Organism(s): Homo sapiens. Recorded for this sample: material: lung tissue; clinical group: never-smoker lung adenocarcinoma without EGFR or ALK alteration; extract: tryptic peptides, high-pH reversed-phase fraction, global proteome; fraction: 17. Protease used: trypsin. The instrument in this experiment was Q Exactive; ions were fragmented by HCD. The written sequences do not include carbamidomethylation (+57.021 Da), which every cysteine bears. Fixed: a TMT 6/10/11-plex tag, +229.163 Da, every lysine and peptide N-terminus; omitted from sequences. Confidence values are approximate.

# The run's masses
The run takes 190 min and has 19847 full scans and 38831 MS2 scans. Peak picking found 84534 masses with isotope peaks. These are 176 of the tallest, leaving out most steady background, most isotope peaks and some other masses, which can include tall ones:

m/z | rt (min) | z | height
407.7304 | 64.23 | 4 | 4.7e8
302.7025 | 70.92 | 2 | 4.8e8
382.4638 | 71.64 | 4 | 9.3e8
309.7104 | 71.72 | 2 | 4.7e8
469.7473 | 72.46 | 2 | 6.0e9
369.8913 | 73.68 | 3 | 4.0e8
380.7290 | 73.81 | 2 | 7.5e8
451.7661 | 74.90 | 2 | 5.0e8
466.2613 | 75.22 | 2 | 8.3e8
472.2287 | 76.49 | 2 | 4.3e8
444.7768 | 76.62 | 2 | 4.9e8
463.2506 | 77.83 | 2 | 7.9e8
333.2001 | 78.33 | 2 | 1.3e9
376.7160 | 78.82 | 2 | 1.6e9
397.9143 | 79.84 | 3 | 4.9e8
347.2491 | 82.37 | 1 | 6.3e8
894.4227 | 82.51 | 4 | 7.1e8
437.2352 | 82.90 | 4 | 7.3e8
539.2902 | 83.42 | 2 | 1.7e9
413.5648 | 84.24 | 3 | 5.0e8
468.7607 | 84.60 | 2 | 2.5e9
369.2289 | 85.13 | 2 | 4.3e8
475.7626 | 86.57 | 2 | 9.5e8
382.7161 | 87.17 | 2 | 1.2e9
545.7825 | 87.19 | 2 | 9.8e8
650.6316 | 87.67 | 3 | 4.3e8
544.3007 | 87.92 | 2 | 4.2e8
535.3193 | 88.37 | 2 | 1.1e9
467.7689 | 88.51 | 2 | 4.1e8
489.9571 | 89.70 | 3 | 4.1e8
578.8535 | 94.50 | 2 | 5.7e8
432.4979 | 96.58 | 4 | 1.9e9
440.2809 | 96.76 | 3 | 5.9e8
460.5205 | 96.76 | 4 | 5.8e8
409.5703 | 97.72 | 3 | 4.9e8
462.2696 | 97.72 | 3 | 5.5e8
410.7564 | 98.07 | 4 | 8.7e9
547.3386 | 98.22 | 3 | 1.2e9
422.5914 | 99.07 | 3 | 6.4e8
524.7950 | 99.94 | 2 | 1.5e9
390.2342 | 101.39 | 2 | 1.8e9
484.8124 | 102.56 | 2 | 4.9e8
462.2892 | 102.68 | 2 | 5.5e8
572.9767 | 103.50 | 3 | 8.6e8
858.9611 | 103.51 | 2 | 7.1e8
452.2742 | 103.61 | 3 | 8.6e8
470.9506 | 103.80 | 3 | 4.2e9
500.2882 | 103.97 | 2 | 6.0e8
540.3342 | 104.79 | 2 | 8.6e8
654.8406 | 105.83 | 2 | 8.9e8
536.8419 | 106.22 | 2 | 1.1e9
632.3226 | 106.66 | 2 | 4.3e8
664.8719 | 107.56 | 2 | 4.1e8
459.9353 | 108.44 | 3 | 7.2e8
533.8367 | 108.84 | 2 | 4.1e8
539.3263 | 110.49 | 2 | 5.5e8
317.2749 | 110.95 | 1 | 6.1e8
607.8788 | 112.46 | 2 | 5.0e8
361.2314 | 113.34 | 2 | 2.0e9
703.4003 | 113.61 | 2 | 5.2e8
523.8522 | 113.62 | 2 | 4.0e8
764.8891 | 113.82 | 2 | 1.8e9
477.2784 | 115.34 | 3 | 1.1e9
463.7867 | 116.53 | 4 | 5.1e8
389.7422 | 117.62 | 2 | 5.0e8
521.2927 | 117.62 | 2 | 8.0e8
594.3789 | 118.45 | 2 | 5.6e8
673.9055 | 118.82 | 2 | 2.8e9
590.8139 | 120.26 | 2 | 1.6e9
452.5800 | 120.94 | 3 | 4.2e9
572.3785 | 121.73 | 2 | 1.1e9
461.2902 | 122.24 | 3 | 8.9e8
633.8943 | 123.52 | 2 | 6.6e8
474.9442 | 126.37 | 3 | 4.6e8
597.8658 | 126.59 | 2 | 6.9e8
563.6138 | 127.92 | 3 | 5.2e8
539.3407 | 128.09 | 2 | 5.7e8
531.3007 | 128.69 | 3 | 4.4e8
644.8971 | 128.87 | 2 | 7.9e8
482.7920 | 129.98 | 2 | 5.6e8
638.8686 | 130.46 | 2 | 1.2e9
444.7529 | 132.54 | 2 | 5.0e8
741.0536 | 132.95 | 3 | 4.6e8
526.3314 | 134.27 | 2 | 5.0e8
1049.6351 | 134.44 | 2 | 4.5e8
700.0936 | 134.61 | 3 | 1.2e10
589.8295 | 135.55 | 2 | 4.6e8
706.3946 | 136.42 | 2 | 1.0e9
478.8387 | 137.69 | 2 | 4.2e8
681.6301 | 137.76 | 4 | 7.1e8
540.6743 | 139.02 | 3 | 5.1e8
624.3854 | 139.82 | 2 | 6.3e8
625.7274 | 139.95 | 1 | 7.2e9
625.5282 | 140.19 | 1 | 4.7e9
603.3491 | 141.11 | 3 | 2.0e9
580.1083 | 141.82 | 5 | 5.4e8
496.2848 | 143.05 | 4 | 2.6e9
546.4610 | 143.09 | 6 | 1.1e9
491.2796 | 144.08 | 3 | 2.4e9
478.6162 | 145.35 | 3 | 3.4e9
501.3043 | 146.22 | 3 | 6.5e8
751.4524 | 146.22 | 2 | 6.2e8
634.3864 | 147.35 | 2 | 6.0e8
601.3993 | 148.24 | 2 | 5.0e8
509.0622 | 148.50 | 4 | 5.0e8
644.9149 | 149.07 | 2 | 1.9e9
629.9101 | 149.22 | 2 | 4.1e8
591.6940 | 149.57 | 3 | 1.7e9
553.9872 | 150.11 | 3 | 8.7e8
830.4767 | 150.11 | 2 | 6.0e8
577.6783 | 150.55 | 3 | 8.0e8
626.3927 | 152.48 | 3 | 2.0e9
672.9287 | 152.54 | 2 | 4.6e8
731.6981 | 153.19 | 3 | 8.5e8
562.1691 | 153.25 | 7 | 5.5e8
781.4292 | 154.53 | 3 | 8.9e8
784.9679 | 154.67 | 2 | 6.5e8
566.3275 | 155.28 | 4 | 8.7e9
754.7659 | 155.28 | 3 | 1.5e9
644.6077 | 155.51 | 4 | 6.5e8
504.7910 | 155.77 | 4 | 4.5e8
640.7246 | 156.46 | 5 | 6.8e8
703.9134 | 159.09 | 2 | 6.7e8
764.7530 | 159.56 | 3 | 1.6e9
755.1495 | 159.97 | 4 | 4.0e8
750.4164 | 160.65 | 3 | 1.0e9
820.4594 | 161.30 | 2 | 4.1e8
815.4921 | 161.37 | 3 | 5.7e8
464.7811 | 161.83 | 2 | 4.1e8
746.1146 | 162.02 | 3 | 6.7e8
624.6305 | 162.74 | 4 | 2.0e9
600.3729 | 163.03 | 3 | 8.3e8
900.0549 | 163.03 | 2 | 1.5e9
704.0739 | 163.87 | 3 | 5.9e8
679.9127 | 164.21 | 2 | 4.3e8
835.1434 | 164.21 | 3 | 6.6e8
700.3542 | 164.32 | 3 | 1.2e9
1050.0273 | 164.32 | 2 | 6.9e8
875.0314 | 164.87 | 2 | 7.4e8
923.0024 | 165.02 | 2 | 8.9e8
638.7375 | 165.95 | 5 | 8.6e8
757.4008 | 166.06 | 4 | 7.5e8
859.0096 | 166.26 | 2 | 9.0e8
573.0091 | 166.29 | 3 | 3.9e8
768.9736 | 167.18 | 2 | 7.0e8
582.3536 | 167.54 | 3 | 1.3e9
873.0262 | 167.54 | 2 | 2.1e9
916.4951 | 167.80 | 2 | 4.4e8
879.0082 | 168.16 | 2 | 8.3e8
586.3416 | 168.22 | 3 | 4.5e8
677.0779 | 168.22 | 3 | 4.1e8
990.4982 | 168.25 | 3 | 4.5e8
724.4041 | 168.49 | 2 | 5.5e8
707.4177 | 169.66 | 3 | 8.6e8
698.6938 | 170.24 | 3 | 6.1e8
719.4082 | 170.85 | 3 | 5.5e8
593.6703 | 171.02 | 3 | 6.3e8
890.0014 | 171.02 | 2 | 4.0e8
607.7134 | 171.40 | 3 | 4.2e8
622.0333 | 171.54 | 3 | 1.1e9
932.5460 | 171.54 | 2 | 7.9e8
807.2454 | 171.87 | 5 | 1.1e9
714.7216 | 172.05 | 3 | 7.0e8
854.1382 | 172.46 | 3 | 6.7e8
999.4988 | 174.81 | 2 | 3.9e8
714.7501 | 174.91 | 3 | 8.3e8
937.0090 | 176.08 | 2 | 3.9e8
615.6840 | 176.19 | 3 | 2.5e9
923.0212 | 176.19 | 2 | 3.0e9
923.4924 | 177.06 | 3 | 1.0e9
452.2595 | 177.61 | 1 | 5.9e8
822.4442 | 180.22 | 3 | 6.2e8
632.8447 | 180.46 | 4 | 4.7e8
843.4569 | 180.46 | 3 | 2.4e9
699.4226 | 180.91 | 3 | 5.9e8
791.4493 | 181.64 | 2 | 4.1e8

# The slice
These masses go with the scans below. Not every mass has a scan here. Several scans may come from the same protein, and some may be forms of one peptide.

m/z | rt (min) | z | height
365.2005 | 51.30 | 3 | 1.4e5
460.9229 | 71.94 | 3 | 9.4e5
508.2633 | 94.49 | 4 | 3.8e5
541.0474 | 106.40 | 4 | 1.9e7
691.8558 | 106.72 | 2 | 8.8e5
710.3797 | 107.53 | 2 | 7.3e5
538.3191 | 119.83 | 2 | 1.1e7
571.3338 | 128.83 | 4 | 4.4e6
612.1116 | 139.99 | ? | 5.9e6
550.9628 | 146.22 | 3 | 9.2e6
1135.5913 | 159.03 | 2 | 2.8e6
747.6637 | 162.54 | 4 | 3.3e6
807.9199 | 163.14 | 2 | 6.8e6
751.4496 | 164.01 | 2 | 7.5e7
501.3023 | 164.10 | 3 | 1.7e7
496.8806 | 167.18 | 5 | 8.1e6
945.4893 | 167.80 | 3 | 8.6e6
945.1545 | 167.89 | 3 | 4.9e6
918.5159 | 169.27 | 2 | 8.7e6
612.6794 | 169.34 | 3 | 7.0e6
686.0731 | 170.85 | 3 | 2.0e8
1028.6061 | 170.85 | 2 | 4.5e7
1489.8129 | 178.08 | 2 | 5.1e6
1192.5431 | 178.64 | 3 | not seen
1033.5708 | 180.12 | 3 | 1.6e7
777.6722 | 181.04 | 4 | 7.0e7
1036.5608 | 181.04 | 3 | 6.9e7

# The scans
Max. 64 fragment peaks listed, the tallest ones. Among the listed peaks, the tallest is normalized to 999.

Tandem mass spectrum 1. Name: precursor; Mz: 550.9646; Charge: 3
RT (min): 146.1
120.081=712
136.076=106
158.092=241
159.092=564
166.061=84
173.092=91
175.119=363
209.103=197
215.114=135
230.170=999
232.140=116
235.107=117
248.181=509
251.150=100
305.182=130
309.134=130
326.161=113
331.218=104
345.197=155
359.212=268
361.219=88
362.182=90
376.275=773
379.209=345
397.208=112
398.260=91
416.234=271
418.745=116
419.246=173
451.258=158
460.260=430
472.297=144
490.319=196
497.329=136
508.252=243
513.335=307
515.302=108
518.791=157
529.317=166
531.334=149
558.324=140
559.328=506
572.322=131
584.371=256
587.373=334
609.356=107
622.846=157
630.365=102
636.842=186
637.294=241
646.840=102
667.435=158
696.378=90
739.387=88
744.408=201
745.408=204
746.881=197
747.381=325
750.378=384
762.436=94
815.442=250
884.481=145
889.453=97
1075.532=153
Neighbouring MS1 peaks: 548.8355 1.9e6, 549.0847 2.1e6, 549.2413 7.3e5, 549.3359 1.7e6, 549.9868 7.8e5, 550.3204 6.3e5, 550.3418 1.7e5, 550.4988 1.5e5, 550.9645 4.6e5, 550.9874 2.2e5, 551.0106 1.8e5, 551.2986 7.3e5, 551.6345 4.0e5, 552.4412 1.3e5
Possible identities:
#1 ETVWRLEEFGR, probability 0.99
From: HLA class II histocompatibility antigen, DR alpha chain (HLA-DRA, P01903)
Fragment ions:
imm F: 120.081
y1-NH3: 158.092
imm W: 159.092
y1: 175.119
y2-NH3: 215.114
intact tag: 230.170
y2: 232.140
a1: 331.218
b1: 359.212
y3-NH3: 362.182
y3: 379.209
b5++: 451.258
b2: 460.260
y4: 508.252
a3: 531.334
b3: 559.328
b7++: 572.322
b8++: 636.842
y5: 637.294
y10++: 646.840
b4: 745.408
y6: 750.378
b5-NH3: 884.481
y7-NH3: 889.453
y8-NH3: 1075.532

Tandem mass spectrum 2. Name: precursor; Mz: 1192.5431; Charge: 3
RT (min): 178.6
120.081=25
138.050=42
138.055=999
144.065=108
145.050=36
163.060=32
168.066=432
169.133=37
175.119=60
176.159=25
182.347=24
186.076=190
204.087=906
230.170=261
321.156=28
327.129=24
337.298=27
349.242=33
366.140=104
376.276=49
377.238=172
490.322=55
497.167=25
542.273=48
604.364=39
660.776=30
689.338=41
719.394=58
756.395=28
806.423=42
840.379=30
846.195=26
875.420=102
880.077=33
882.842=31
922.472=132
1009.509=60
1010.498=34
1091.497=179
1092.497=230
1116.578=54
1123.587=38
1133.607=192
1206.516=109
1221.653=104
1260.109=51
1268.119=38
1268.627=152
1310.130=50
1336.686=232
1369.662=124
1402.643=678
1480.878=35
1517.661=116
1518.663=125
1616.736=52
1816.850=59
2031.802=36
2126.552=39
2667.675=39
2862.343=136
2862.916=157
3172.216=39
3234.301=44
Possible identities:
#1 FLNDSIVDPVDSEWFGFYR plus an N-glycan near 1038 Da; its composition is open, taking the precursor as the M+2 isotope peak, probability 0.90
From: Palmitoyl-protein thioesterase 1 (PPT1, P50897)
Fragment ions:
imm F: 120.081
HexNAc fragment oxonium: 138.055
HexNAc fragment oxonium: 144.065
HexNAc-2H2O oxonium: 168.066
y1: 175.119
HexNAc-H2O oxonium: 186.076
HexNAc oxonium: 204.087
intact tag: 230.170
y2-NH3: 321.156
a1: 349.242
HexHexNAc oxonium: 366.140
b1: 377.238
b2: 490.322
y4: 542.273
b3: 604.364
y5: 689.338
b4: 719.394
b5: 806.423
y6: 875.420
y8: 1091.497
y8 iso1: 1092.497
b8-NH3: 1116.578
b8: 1133.607
y9: 1206.516
Y0++: 1268.119
Y1++: 1369.662
y11: 1402.643
y12: 1517.661
y12 iso1: 1518.663
y13: 1616.736
y15: 1816.850

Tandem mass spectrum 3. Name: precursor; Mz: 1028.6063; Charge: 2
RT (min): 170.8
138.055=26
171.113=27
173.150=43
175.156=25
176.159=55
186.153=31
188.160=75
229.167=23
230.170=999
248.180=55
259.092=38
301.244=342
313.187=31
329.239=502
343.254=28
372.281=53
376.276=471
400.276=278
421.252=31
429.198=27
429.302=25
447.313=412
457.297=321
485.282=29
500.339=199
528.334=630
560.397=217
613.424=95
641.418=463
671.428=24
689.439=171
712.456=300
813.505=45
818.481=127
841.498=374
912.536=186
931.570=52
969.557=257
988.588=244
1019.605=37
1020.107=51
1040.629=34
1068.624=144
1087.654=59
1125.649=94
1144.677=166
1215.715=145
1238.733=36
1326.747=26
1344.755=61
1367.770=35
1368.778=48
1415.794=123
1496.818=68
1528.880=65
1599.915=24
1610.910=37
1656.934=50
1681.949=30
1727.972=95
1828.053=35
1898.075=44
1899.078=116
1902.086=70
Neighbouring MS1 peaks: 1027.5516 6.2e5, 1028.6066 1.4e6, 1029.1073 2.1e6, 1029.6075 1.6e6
Possible identities:
#1 VAGALAEAGVGLEEIAK, probability 0.99
From: Triokinase/FMN cyclase (TKFC, Q3LXA3)
Fragment ions:
int(GL): 171.113
intact tag: 230.170
int(EE): 259.092
a1: 301.244
int(AGAL): 313.187
b1: 329.239
a2: 372.281
y1: 376.276
b2: 400.276
int(GLEE): 429.198
a3: 429.302
y2: 447.313
b3: 457.297
a4: 500.339
b4: 528.334
y3: 560.397
a5: 613.424
b5: 641.418
y4-H2O: 671.428
y4: 689.439
b6: 712.456
a7: 813.505
y5: 818.481
b7: 841.498
b8: 912.536
y6: 931.570
b9: 969.557
y7: 988.588
parent-H2O++: 1019.605
parent-H2O++ iso1: 1020.107
a10: 1040.629
b10: 1068.624
y8: 1087.654
b11: 1125.649
y9: 1144.677
y10: 1215.715
b12: 1238.733
y11-H2O: 1326.747
y11: 1344.755
b13: 1367.770
b13 iso1: 1368.778
y12: 1415.794
b14: 1496.818
y13: 1528.880
y14: 1599.915
y15: 1656.934
y16: 1727.972

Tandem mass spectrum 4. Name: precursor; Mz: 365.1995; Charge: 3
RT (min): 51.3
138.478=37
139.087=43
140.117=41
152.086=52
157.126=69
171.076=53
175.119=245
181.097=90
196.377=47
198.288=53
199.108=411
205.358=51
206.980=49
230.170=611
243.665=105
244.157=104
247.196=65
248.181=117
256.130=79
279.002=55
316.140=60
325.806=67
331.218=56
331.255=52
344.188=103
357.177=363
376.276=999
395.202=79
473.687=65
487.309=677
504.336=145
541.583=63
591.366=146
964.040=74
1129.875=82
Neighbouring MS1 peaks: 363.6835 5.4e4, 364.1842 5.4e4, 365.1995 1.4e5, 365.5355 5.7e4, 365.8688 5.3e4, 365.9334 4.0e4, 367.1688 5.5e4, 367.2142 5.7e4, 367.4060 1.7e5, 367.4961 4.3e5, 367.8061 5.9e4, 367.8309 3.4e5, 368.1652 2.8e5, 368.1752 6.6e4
Possible identities: no peptide assigned

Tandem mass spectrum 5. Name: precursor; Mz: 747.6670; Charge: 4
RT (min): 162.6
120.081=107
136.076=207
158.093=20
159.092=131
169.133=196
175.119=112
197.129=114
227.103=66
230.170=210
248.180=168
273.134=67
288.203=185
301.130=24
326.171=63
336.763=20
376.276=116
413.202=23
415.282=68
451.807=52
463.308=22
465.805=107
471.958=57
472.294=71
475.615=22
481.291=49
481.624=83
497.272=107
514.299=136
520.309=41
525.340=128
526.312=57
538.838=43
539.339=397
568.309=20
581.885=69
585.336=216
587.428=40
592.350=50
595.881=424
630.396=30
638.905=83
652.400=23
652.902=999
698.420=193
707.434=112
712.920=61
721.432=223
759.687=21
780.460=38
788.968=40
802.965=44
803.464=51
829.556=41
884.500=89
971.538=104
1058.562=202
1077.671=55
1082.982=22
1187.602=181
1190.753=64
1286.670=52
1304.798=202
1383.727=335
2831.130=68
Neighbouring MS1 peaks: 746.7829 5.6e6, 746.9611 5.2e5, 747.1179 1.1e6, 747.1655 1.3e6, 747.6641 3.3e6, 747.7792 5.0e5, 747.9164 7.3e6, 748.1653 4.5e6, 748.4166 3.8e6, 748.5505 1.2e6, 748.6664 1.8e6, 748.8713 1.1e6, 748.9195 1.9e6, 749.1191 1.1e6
Possible identities:
#1 KIETFLNHYPVESSWIAPELR, probability 0.99
From: ATP-dependent RNA helicase DHX30 (DHX30, Q7L2E3)
Fragment ions:
imm F: 120.081
imm Y: 136.076
y1-NH3: 158.093
imm W: 159.092
int(PV-CO): 169.133
y1: 175.119
int(PV): 197.129
int(PE): 227.103
intact tag: 230.170
int(HY-CO): 273.134
y2: 288.203
int(HY): 301.130
int(PVE): 326.171
int(PVES): 413.202
b3++: 415.282
b4++: 465.805
b8+++: 481.291
b8+++ iso1: 481.624
y4-NH3: 497.272
y4: 514.299
b5++: 539.339
y5-NH3: 568.309
y5: 585.336
b1: 587.428
b6++: 595.881
b7++: 652.902
y6: 698.420
b8-NH3++: 712.920
b8++: 721.432
b9++: 802.965
b9++ iso1: 803.464
b3: 829.556
y7: 884.500
y8: 971.538
y9: 1058.562
b5: 1077.671
y10: 1187.602
b6: 1190.753
y11: 1286.670
b7: 1304.798
y12: 1383.727

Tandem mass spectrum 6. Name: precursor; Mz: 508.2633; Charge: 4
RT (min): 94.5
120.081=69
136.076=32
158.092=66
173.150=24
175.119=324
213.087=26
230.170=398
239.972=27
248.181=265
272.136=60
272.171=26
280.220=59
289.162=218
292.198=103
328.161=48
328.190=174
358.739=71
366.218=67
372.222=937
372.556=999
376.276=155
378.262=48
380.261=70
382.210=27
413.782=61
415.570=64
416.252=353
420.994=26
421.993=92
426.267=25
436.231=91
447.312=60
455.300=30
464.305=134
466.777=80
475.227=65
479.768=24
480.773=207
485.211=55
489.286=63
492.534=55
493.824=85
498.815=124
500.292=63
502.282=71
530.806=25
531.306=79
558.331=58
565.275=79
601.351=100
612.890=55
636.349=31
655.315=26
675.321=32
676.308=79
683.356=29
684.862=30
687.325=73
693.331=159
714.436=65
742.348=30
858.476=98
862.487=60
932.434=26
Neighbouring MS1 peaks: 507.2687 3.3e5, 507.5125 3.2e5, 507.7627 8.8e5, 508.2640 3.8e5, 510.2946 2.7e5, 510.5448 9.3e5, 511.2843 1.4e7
Possible identities:
#1 EKDEM[Oxidation]VEQEFNR at M+2, probability 0.90
From: Lysine-specific histone demethylase 1A (KDM1A, O60341)
Fragment ions:
imm F: 120.081
y1-NH3: 158.092
y1: 175.119
intact tag: 230.170
y2-NH3: 272.136
y2: 289.162
b2++: 358.739
b3++: 416.252
y3: 436.231
b4++: 480.773
y4: 565.275
y5-H2O: 675.321
y5-NH3: 676.308
y5: 693.331

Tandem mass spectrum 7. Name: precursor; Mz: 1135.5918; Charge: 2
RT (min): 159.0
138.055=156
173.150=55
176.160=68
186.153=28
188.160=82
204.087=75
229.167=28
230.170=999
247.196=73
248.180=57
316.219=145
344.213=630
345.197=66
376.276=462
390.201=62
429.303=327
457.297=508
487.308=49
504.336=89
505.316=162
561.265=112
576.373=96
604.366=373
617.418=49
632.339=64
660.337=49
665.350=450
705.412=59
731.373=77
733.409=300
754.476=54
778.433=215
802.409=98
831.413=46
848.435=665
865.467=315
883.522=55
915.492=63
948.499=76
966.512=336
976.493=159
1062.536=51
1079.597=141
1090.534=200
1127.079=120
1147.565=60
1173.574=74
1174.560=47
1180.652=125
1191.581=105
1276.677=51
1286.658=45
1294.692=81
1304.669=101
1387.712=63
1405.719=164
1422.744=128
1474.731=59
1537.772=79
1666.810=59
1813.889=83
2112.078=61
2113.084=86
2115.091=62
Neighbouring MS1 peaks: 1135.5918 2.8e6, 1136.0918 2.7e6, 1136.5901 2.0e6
Possible identities:
#1 NLFEDQNTLTSICEK, probability 0.99
From: Exportin-2 (CSE1L, P55060)
Fragment ions:
intact tag: 230.170
a1: 316.219
b1: 344.213
y1: 376.276
int(LFE): 390.201
a2: 429.303
b2: 457.297
y2-H2O: 487.308
y2: 505.316
a3: 576.373
b3: 604.366
y3: 665.350
a4: 705.412
b4: 733.409
y4: 778.433
b5-NH3: 831.413
b5: 848.435
y5: 865.467
y6-H2O: 948.499
y6: 966.512
b6: 976.493
a7: 1062.536
y7: 1079.597
b7: 1090.534
parent-NH3++: 1127.079
b8-H2O: 1173.574
b8-NH3: 1174.560
y8: 1180.652
b8: 1191.581
y9-H2O: 1276.677
b9-H2O: 1286.658
y9: 1294.692
b9: 1304.669
b10-H2O: 1387.712
b10: 1405.719
y10: 1422.744
b11-H2O: 1474.731
y11: 1537.772
y12: 1666.810
y13: 1813.889

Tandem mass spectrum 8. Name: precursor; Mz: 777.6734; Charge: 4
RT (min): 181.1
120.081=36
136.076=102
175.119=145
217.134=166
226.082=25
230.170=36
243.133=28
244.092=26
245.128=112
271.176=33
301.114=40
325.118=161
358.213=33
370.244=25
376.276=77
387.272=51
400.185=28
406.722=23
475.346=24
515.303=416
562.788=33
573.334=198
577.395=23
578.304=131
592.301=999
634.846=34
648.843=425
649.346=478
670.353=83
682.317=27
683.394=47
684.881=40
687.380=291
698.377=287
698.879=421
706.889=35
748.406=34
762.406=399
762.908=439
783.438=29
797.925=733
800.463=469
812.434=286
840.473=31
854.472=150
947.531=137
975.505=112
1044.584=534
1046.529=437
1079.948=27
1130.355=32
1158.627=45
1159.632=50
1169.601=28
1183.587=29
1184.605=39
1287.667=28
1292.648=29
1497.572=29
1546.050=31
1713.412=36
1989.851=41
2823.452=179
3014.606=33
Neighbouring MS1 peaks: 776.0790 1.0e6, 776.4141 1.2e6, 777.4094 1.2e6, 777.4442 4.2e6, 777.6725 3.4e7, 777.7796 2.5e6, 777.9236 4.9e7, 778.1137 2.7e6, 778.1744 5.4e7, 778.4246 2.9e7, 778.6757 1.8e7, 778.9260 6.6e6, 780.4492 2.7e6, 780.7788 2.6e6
Possible identities:
#1 LGDPAEYAHLVQAIIENPFLNGEVIR, probability 0.99
From: 3-hydroxyacyl-CoA dehydrogenase type-2 (HSD17B10, Q99714)
Fragment ions:
imm F: 120.081
imm Y: 136.076
y1: 175.119
int(PF-CO): 217.134
int(EN-H2O): 226.082
intact tag: 230.170
int(IE): 243.133
int(EN): 244.092
int(PF): 245.128
y2-NH3: 271.176
int(NGE): 301.114
int(PFL): 358.213
y3-NH3: 370.244
y3: 387.272
int(NGEV): 400.185
b3: 515.303
y5: 573.334
b9++: 592.301
b10++: 648.843
b10++ iso1: 649.346
y6-NH3: 670.353
b5: 683.394
y6: 687.380
b11++: 698.377
b11++ iso1: 698.879
b12++: 762.406
b12++ iso1: 762.908
y7-NH3: 783.438
b13++: 797.925
y7: 800.463
b6: 812.434
b14++: 854.472
y8: 947.531
b7: 975.505
y9: 1044.584
b8: 1046.529
y10: 1158.627
y10 iso1: 1159.632
b9: 1183.587
y11: 1287.667

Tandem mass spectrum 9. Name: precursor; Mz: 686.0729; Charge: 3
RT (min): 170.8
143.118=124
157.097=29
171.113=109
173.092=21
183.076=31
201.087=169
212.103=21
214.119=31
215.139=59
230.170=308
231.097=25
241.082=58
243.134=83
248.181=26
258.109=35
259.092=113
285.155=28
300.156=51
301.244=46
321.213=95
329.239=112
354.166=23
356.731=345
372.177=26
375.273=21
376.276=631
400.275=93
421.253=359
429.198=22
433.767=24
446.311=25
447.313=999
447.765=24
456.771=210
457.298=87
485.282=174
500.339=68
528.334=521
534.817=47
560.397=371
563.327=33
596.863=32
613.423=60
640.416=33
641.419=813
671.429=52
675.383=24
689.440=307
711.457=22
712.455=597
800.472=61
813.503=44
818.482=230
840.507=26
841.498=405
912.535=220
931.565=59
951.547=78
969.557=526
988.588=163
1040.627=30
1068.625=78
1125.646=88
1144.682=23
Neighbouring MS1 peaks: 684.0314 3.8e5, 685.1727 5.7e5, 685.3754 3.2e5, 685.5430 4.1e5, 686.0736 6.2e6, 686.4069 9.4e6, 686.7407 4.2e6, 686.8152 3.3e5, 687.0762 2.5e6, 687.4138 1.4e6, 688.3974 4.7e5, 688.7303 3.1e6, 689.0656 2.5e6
The same neutral mass as scan 3, in a different charge state and at about the same time. The peaks in common include scan 3's y1, y2, y3, y4, y5, y6, y7 and y9.
Possible identities:
#1 VAGALAEAGVGLEEIAK, probability 0.99
From: Triokinase/FMN cyclase (TKFC, Q3LXA3)
Fragment ions:
int(GL-CO): 143.118
int(GV): 157.097
int(GL): 171.113
int(AE-CO): 173.092
int(AE-H2O): 183.076
int(AE): 201.087
int(GVG): 214.119
int(LE-CO): 215.139
intact tag: 230.170
int(EE-CO): 231.097
int(EE-H2O): 241.082
int(LE): 243.134
int(EAG): 258.109
int(EE): 259.092
int(AGVG): 285.155
int(GLE): 300.156
a1: 301.244
b1: 329.239
int(LEE-H2O): 354.166
int(LEE): 372.177
y1: 376.276
b2: 400.275
int(GLEE): 429.198
y2: 447.313
b3: 457.298
a4: 500.339
b4: 528.334
y3: 560.397
a5: 613.423
b5: 641.419
y4-H2O: 671.429
y4: 689.440
b6: 712.455
a7: 813.503
y5: 818.482
b7: 841.498
b8: 912.535
y6: 931.565
b9-H2O: 951.547
b9: 969.557
y7: 988.588
a10: 1040.627
b10: 1068.625
b11: 1125.646
y9: 1144.682

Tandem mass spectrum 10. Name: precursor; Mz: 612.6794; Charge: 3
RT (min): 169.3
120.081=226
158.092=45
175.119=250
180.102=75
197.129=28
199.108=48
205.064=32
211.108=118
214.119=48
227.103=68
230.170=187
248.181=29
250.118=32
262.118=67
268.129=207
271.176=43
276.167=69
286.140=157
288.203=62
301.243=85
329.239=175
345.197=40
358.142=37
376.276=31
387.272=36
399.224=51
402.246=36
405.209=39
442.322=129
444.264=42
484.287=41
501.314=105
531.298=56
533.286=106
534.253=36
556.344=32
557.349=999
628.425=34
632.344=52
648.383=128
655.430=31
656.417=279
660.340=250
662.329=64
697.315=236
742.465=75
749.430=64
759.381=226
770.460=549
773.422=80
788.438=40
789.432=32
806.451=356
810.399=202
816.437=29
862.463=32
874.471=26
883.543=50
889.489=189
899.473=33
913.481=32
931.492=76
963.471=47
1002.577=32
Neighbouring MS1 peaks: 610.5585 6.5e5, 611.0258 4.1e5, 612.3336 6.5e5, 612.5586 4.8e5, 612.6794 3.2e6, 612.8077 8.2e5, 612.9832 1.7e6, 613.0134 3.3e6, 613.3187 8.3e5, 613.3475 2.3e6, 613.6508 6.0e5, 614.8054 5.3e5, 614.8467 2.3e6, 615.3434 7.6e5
Possible identities:
#1 VLDVNLM[Oxidation]GTFNVIR, probability 0.99
From: 3-hydroxyacyl-CoA dehydrogenase type-2 (HSD17B10, Q99714)
Fragment ions:
imm F: 120.081
y1-NH3: 158.092
y1: 175.119
int(M[Oxidation]G): 205.064
int(VN): 214.119
intact tag: 230.170
int(FN): 262.118
y2-NH3: 271.176
y2: 288.203
a1: 301.243
b1: 329.239
y3: 387.272
b2: 442.322
y4-NH3: 484.287
y4: 501.314
b3: 557.349
a4: 628.425
y5: 648.383
b4: 656.417
a5: 742.465
y6: 749.430
b5: 770.460
y7-H2O: 788.438
y7-NH3: 789.432
y7: 806.451
b6: 883.543
y8-CH4SO: 889.489
y9-CH4SO: 1002.577

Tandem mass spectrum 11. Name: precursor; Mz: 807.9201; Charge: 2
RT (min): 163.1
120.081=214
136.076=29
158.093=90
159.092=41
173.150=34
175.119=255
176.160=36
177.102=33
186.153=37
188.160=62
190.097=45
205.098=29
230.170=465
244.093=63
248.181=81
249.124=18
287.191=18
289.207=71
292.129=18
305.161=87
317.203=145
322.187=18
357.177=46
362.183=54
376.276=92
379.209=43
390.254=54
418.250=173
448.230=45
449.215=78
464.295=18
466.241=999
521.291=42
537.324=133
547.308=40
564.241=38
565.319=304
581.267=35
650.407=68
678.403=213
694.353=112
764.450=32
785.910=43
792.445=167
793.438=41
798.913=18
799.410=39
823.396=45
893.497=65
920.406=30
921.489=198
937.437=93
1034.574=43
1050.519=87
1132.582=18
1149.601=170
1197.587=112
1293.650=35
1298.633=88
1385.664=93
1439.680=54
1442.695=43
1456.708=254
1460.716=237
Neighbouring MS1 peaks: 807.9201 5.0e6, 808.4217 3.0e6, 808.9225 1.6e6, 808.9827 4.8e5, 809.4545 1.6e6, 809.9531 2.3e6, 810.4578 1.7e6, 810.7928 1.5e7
Possible identities:
#1 STFINELDSGFR, probability 0.99
From: Translin (TSN, Q15631)
Fragment ions:
imm F: 120.081
y1-NH3: 158.093
y1: 175.119
int(GF-CO): 177.102
int(GF): 205.098
intact tag: 230.170
int(NE): 244.093
int(TF): 249.124
a1: 289.207
int(SGF): 292.129
y2-NH3: 305.161
b1: 317.203
y2: 322.187
int(INE): 357.177
y3-NH3: 362.183
y3: 379.209
a2: 390.254
b2: 418.250
y4-H2O: 448.230
y4-NH3: 449.215
y4: 466.241
a3: 537.324
b3-H2O: 547.308
y5-NH3: 564.241
b3: 565.319
y5: 581.267
a4: 650.407
b4: 678.403
y6: 694.353
a5: 764.450
b5: 792.445
parent-H2O++: 798.913
parent-NH3++: 799.410
y7: 823.396
a6: 893.497
y8-NH3: 920.406
b6: 921.489
y8: 937.437
b7: 1034.574
y9: 1050.519
b8-NH3: 1132.582
b8: 1149.601
y10: 1197.587
b10: 1293.650
y11: 1298.633

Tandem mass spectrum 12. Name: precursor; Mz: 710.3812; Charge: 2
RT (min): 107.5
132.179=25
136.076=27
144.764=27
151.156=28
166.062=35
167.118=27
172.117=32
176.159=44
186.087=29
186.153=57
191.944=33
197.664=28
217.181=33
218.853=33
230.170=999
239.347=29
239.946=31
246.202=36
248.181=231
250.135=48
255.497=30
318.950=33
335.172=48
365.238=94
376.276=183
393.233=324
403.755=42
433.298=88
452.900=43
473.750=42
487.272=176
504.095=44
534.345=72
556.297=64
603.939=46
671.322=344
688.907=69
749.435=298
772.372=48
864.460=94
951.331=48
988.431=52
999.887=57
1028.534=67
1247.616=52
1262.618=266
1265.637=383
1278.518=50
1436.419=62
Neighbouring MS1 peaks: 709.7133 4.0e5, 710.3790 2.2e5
Possible identities:
#1 YYDTNTGK, probability 0.99
From: Olfactomedin-4 (OLFM4, Q6UX06)
Fragment ions:
imm Y: 136.076
intact tag: 230.170
a1: 365.238
y1: 376.276
b1: 393.233
y2: 433.298
y3: 534.345
b2: 556.297
b3: 671.322
y5: 749.435
b4: 772.372
y6: 864.460

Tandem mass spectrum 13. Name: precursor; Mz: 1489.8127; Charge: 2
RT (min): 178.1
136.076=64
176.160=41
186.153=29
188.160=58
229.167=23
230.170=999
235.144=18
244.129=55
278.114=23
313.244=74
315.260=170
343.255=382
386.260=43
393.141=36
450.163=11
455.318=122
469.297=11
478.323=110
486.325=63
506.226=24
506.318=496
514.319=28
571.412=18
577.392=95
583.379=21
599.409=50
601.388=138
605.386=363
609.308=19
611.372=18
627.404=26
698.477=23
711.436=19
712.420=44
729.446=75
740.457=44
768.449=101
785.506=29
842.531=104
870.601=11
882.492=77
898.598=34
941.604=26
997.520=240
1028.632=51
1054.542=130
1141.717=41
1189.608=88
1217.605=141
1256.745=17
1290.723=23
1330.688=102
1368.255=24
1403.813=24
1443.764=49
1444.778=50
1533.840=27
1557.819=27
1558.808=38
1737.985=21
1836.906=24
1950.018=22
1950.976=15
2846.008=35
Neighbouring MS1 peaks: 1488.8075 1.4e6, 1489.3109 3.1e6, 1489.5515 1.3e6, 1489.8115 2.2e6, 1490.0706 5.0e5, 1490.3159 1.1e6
Possible identities:
#1 LYVYNDGYLLNYDLSVLQKPQ at M+2, probability 0.99
From: Olfactomedin-4 (OLFM4, Q6UX06)
Fragment ions:
imm Y: 136.076
intact tag: 230.170
y2: 244.129
int(YN): 278.114
a1: 315.260
b1: 343.255
int(YND): 393.141
int(YNDG): 450.163
int(KP): 455.318
a2: 478.323
int(QK): 486.325
int(LNYD): 506.226
b2: 506.318
a3: 577.392
y3-H2O: 583.379
int(LQK): 599.409
y3: 601.388
b3: 605.386
int(VLQK): 698.477
y4-H2O: 711.436
y4-NH3: 712.420
y4: 729.446
a4: 740.457
b4: 768.449
y5: 842.531
b5: 882.492
y6: 941.604
b6: 997.520
y7: 1028.632
b7: 1054.542
y8: 1141.717
a8: 1189.608
b8: 1217.605
y9: 1256.745
b9: 1330.688
b10: 1443.764
b10 iso1: 1444.778
y11: 1533.840
b11: 1557.819

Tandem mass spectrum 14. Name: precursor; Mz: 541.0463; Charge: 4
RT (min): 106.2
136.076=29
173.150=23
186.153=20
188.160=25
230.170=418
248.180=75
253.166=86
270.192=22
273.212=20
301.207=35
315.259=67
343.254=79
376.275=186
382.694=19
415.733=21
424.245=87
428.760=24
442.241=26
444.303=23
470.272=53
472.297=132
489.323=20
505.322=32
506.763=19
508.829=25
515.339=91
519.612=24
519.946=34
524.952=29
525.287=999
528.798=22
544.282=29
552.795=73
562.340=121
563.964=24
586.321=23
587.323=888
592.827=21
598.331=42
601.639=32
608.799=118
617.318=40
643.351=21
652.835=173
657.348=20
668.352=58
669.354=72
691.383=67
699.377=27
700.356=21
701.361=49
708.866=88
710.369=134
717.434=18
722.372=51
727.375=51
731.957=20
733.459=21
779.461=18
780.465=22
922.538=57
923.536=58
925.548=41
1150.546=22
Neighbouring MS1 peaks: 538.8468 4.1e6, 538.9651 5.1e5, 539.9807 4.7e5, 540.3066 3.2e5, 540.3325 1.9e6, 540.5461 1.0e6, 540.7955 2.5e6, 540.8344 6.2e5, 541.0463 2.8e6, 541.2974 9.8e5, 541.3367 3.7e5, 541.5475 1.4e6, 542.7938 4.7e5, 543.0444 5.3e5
Possible identities: not identified

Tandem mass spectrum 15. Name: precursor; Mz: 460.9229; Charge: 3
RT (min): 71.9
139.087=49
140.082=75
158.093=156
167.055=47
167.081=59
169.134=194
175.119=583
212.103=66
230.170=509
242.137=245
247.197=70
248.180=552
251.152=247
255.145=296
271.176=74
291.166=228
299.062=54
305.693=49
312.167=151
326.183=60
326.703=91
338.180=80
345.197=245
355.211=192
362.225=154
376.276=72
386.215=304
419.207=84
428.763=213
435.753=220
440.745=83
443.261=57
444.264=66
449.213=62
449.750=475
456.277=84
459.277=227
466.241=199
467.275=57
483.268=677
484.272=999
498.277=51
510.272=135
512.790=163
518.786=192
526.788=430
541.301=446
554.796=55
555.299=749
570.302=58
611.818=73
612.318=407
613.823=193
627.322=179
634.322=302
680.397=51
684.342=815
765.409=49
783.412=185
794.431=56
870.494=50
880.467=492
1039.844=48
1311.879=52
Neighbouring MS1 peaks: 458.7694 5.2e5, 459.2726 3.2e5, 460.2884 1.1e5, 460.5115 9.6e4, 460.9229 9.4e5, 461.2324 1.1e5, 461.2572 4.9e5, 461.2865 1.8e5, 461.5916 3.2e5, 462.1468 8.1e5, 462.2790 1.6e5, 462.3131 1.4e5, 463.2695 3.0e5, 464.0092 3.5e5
Possible identities:
#1 DRPVGGSPGGPR, probability 0.99
From: E3 ubiquitin-protein ligase ZNRF2 (ZNRF2, Q8NHG8)
Fragment ions:
y1-NH3: 158.093
y1: 175.119
int(PGG): 212.103
intact tag: 230.170
y5++: 242.137
b2++: 251.152
y2-NH3: 255.145
b3-NH3++: 291.166
y3-NH3: 312.167
b1: 345.197
y4: 386.215
b7-H2O++: 440.745
b7++: 449.750
y5-NH3: 466.241
y5: 483.268
b2-NH3: 484.272
b8++: 498.277
y11-NH3++: 510.272
y11++: 518.786
b9++: 526.788
b10++: 555.299
y6: 570.302
y7: 627.322
b4-NH3: 680.397
y8: 684.342
y9: 783.412
b6-NH3: 794.431
y10: 880.467

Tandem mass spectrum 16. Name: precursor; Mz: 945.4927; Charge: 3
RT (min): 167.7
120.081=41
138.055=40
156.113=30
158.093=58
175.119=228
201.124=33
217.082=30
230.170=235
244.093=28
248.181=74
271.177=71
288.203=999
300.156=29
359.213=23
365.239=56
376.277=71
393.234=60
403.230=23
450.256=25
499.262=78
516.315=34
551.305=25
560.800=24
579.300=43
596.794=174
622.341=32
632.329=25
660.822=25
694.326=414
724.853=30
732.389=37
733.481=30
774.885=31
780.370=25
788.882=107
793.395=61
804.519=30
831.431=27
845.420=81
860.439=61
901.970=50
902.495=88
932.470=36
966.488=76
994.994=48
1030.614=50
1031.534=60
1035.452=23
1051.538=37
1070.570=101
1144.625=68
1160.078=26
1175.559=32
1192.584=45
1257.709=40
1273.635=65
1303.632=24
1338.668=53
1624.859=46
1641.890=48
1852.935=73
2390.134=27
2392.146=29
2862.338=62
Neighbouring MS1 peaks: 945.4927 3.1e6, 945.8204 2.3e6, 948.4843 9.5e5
Possible identities:
#1 YGEDVRQDQQQLLEGISELDIR at M+1, probability 0.99
From: TRPM8 channel-associated factor 2 (TCAF2, A6NFQ2)
Fragment ions:
y1-NH3: 158.093
y1: 175.119
int(IS): 201.124
int(SE): 217.082
intact tag: 230.170
int(QD): 244.093
y2-NH3: 271.177
y2: 288.203
int(LEG): 300.156
a1: 365.239
b1: 393.234
y3: 403.230
b2: 450.256
int(DVRQ): 499.262
y4: 516.315
a3: 551.305
b3: 579.300
b8++: 596.794
b9++: 660.822
b4: 694.326
b10++: 724.853
y6: 732.389
b11-NH3++: 780.370
b11++: 788.882
b5: 793.395
b12++: 845.420
b13++: 901.970
y8: 902.495
b6-NH3: 932.470
b14++: 966.488
b15++: 994.994
y9: 1031.534
b16++: 1051.538
y18++: 1070.570
y10: 1144.625
b8-NH3: 1175.559
b8: 1192.584
y11: 1257.709
b20++: 1273.635
y14-NH3: 1624.859
y14: 1641.890

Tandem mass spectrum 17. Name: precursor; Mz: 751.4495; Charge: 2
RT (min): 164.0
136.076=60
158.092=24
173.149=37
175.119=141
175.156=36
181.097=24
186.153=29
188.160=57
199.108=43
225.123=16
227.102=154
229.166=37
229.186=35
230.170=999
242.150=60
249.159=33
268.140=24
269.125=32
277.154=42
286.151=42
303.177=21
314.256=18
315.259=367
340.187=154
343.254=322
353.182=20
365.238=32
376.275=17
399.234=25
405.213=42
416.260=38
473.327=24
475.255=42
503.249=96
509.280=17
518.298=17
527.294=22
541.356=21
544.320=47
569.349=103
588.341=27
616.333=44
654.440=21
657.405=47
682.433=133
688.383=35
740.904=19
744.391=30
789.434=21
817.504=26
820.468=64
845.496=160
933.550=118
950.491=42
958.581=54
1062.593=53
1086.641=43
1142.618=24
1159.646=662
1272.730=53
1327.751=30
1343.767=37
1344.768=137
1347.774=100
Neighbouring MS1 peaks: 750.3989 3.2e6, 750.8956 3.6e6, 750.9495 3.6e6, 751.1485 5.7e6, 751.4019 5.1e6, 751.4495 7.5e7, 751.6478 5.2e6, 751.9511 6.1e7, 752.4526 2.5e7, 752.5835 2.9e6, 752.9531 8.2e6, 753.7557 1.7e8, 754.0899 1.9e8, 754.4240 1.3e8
Possible identities:
#1 LPEIYIQLQR, probability 0.99
From: EH domain-containing protein 4 (EHD4, Q9H223)
Fragment ions:
imm Y: 136.076
y1-NH3: 158.092
y1: 175.119
int(PE-CO): 199.108
int(PE): 227.102
intact tag: 230.170
int(IQ): 242.150
int(IY-CO): 249.159
int(IY): 277.154
y2-NH3: 286.151
y2: 303.177
a1: 315.259
int(PEI): 340.187
b1: 343.254
y3-NH3: 399.234
int(YIQ): 405.213
y3: 416.260
int(PEIY): 503.249
int(IYIQ): 518.298
y4-NH3: 527.294
a3: 541.356
y4: 544.320
b3: 569.349
int(PEIYI): 616.333
a4: 654.440
y5: 657.405
b4: 682.433
int(PEIYIQ): 744.391
a5: 817.504
y6: 820.468
b5: 845.496
y7: 933.550
b6: 958.581
y8: 1062.593
b7: 1086.641
y9-NH3: 1142.618
y9: 1159.646

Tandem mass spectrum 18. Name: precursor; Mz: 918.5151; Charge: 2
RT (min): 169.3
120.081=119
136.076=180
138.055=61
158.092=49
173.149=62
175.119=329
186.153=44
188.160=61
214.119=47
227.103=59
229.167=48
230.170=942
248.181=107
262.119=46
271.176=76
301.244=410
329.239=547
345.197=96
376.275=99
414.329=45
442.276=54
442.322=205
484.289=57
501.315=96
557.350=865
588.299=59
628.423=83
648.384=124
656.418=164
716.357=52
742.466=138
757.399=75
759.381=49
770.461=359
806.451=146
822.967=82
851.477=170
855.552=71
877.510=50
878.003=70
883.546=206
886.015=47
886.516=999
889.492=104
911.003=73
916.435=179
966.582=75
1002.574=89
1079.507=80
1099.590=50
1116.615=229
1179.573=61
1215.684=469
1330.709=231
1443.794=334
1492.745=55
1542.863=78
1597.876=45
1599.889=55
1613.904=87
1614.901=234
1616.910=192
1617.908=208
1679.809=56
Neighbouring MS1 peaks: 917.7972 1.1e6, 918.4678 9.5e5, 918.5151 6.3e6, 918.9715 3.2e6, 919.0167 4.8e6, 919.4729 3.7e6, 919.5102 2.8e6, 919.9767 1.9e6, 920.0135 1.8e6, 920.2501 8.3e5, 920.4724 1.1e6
Same neutral mass as scan 10, at another charge and at about the same time. The peaks in common include that scan's b3, b4, b5, b6, y1, y4, y5 and y7.
Possible identities:
#1 VLDVNLM[Oxidation]GTFNVIR, probability 0.99
From: 3-hydroxyacyl-CoA dehydrogenase type-2 (HSD17B10, Q99714)
Fragment ions:
imm F: 120.081
y1-NH3: 158.092
y1: 175.119
intact tag: 230.170
y2-NH3: 271.176
a1: 301.244
b1: 329.239
a2: 414.329
b2: 442.322
y4-NH3: 484.289
y4: 501.315
b3: 557.350
a4: 628.423
y5: 648.384
b4: 656.418
a5: 742.466
b5: 770.461
y7: 806.451
a6: 855.552
b6: 883.546
parent-CH4SO++: 886.516
y8-CH4SO: 889.492
b7-CH4SO: 966.582
y9-CH4SO: 1002.574
y10-CH4SO: 1116.615
y11-CH4SO: 1215.684
y12-CH4SO: 1330.709
y13-CH4SO: 1443.794

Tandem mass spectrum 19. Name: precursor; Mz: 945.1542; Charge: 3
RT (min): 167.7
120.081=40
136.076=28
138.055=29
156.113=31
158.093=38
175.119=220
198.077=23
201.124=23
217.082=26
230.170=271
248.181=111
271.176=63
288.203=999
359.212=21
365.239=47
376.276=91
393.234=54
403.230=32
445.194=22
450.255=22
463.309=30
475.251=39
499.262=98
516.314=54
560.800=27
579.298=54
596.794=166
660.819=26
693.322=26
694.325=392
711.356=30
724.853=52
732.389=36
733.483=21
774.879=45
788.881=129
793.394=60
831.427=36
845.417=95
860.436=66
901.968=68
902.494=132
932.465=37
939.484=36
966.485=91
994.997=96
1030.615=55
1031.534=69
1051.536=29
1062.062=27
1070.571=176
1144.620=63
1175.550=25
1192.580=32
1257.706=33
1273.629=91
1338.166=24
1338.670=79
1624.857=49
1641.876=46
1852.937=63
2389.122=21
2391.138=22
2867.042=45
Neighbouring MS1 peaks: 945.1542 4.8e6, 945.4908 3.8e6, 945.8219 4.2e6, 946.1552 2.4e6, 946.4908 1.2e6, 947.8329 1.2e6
Possible identities:
#1 YGEDVRQDQQQLLEGISELDIR, probability 0.99
From: TRPM8 channel-associated factor 2 (TCAF2, A6NFQ2)
Fragment ions:
imm Y: 136.076
y1-NH3: 158.093
y1: 175.119
int(IS): 201.124
int(SE): 217.082
intact tag: 230.170
y2-NH3: 271.176
y2: 288.203
a1: 365.239
b1: 393.234
y3: 403.230
int(SELD): 445.194
b2: 450.255
b6++: 475.251
int(DVRQ): 499.262
y4: 516.314
b3: 579.298
b8++: 596.794
b9++: 660.819
b4: 694.325
b10++: 724.853
y6: 732.389
b11++: 788.881
b5: 793.394
b12++: 845.417
b13++: 901.968
y8: 902.494
b6-NH3: 932.465
parent-NH3+++: 939.484
b14++: 966.485
b15++: 994.997
y9: 1031.534
b16++: 1051.536
y18-NH3++: 1062.062
y18++: 1070.571
y10: 1144.620
b8-NH3: 1175.550
b8: 1192.580
y11: 1257.706
b20++: 1273.629
y14-NH3: 1624.857
y14: 1641.876

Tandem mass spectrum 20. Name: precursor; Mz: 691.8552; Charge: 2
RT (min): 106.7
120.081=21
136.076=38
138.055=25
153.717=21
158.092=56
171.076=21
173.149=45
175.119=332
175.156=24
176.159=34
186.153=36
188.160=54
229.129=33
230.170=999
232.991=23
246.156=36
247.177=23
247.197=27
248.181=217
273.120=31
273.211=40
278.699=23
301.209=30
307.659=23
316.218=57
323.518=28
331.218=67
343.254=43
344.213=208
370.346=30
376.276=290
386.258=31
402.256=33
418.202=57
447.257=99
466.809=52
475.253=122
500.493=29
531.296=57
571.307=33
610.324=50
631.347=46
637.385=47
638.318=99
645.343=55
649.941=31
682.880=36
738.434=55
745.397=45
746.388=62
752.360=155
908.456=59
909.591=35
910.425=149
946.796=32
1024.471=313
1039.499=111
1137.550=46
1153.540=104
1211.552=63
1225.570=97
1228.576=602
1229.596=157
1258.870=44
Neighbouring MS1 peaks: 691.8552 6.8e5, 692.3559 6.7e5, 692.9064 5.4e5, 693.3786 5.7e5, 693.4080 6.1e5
Possible identities:
#1 NMYNTGNIAR, probability 0.99
From: Olfactomedin-4 (OLFM4, Q6UX06)
Fragment ions:
imm Y: 136.076
y1-NH3: 158.092
y1: 175.119
y2-NH3: 229.129
intact tag: 230.170
y2: 246.156
int(NTG): 273.120
a1: 316.218
b1: 344.213
a2: 447.257
b2: 475.253
a3: 610.324
y6: 631.347
b3: 638.318
y7: 745.397
b4: 752.360
y8: 908.456
b6: 910.425
b7: 1024.471
y9: 1039.499
b8: 1137.550

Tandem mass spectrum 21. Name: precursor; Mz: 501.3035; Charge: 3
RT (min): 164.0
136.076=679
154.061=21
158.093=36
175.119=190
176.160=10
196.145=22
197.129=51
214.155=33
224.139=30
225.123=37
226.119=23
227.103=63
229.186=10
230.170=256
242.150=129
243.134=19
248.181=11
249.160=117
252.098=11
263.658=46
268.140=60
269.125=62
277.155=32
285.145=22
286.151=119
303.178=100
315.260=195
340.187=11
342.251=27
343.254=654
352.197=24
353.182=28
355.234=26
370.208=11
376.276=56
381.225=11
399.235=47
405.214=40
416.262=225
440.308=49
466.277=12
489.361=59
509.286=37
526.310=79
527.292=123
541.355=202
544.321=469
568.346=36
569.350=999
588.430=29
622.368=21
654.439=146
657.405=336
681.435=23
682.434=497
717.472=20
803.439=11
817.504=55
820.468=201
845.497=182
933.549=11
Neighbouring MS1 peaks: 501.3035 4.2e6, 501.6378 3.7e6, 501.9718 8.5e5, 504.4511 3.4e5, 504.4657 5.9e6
The same neutral mass as scan 17, at another charge and at about the same time. Recurring here: scan 17's b5, y1, y2, y3, y4, y5, y6 and y7.
Possible identities:
#1 LPEIYIQLQR, probability 0.99
From: EH domain-containing protein 4 (EHD4, Q9H223)
Fragment ions:
imm Y: 136.076
y1-NH3: 158.093
y1: 175.119
int(IQ-CO): 214.155
int(EI-H2O): 225.123
int(PE): 227.103
intact tag: 230.170
int(IQ): 242.150
int(EI): 243.134
int(IY-CO): 249.160
int(IY): 277.155
y2-NH3: 286.151
y2: 303.178
a1: 315.260
int(PEI): 340.187
b1: 343.254
int(IQL): 355.234
int(QLQ): 370.208
y3-NH3: 399.235
int(YIQ): 405.214
y3: 416.262
b2: 440.308
y4-H2O: 526.310
y4-NH3: 527.292
a3: 541.355
y4: 544.321
b3: 569.350
a4: 654.439
y5: 657.405
b4: 682.434
y6-NH3: 803.439
a5: 817.504
y6: 820.468
b5: 845.497
y7: 933.549

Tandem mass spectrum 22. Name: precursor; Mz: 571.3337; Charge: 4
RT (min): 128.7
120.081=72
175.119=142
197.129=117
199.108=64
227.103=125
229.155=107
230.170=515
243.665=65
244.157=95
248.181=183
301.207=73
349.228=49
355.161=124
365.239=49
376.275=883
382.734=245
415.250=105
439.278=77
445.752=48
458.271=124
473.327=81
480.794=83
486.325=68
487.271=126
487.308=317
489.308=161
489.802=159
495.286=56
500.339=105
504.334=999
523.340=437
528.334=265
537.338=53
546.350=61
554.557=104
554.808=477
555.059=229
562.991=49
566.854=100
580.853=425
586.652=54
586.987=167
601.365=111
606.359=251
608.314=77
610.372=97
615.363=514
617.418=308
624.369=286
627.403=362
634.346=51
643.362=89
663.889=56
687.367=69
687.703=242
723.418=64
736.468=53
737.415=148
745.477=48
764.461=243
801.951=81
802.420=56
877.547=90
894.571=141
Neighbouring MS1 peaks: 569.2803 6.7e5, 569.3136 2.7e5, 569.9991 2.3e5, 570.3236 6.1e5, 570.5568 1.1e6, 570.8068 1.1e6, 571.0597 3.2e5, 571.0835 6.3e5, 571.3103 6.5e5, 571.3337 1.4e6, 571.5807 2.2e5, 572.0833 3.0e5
Possible identities:
#1 ANIVHLM[Oxidation]LSSPEQIQK, probability 0.90
From: Exportin-2 (CSE1L, P55060)
Fragment ions:
intact tag: 230.170
y2-NH3++: 244.157
b1: 301.207
int(PEQ): 355.161
y1: 376.275
b5++: 382.734
b2: 415.250
b6++: 439.278
y2-H2O: 486.325
y2-NH3: 487.308
a3: 500.339
y2: 504.334
b3: 528.334
b4-NH3: 610.372
y3: 617.418
b4: 627.403
a5: 736.468
y4: 745.477
b5: 764.461
b6: 877.547

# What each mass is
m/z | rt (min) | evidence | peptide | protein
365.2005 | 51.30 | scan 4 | unlabelled | -
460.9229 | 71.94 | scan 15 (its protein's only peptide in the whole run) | DRPVGGSPGGPR | ZNRF2 (rests on one peptide)
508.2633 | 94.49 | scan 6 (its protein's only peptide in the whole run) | EKDEM[Oxidation]VEQEFNR at M+2 | KDM1A (rests on one peptide)
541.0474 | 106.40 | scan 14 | unlabelled | -
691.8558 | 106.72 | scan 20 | NMYNTGNIAR | OLFM4
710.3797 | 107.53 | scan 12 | YYDTNTGK | OLFM4
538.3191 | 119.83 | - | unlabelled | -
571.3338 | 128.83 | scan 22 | ANIVHLM[Oxidation]LSSPEQIQK | CSE1L
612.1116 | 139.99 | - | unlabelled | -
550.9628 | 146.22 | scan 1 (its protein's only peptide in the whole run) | ETVWRLEEFGR | HLA-DRA (rests on one peptide)
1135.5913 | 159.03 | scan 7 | NLFEDQNTLTSICEK | CSE1L
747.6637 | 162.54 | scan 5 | KIETFLNHYPVESSWIAPELR | DHX30
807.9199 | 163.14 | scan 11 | STFINELDSGFR | TSN
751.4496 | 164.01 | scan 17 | LPEIYIQLQR | EHD4
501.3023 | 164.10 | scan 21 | LPEIYIQLQR | EHD4
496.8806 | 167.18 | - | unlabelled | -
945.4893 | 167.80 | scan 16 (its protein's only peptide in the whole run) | YGEDVRQDQQQLLEGISELDIR at M+1 | TCAF2 (rests on one peptide)
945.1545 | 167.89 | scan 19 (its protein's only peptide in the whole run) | YGEDVRQDQQQLLEGISELDIR | TCAF2 (rests on one peptide)
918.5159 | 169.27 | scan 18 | VLDVNLM[Oxidation]GTFNVIR | HSD17B10
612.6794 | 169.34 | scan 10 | VLDVNLM[Oxidation]GTFNVIR | HSD17B10
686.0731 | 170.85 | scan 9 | VAGALAEAGVGLEEIAK | TKFC
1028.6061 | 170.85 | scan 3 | VAGALAEAGVGLEEIAK | TKFC
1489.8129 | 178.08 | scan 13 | LYVYNDGYLLNYDLSVLQKPQ at M+2 | OLFM4
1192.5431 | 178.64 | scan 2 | FLNDSIVDPVDSEWFGFYR with an N-glycan of about 1038 Da, composition not settled, taking the precursor as the M+2 isotope peak | PPT1
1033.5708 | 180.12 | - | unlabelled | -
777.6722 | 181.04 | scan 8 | LGDPAEYAHLVQAIIENPFLNGEVIR | HSD17B10
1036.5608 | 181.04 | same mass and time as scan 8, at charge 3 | LGDPAEYAHLVQAIIENPFLNGEVIR | HSD17B10

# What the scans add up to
- Scans 7 and 22: 2 peptides of Exportin-2 (CSE1L, P55060). These scans cover residues 94-109 and 332-346 of its 971 residues.
- Scans 8, 10 and 18: 2 peptides of 3-hydroxyacyl-CoA dehydrogenase type-2 (HSD17B10, Q99714). These scans cover residues 117-130 and 227-252 of its 261 residues.
- Scans 12, 13 and 20: 3 peptides of Olfactomedin-4 (OLFM4, Q6UX06). These scans cover residues 341-350, 456-463 and 490-510 of its 510 residues.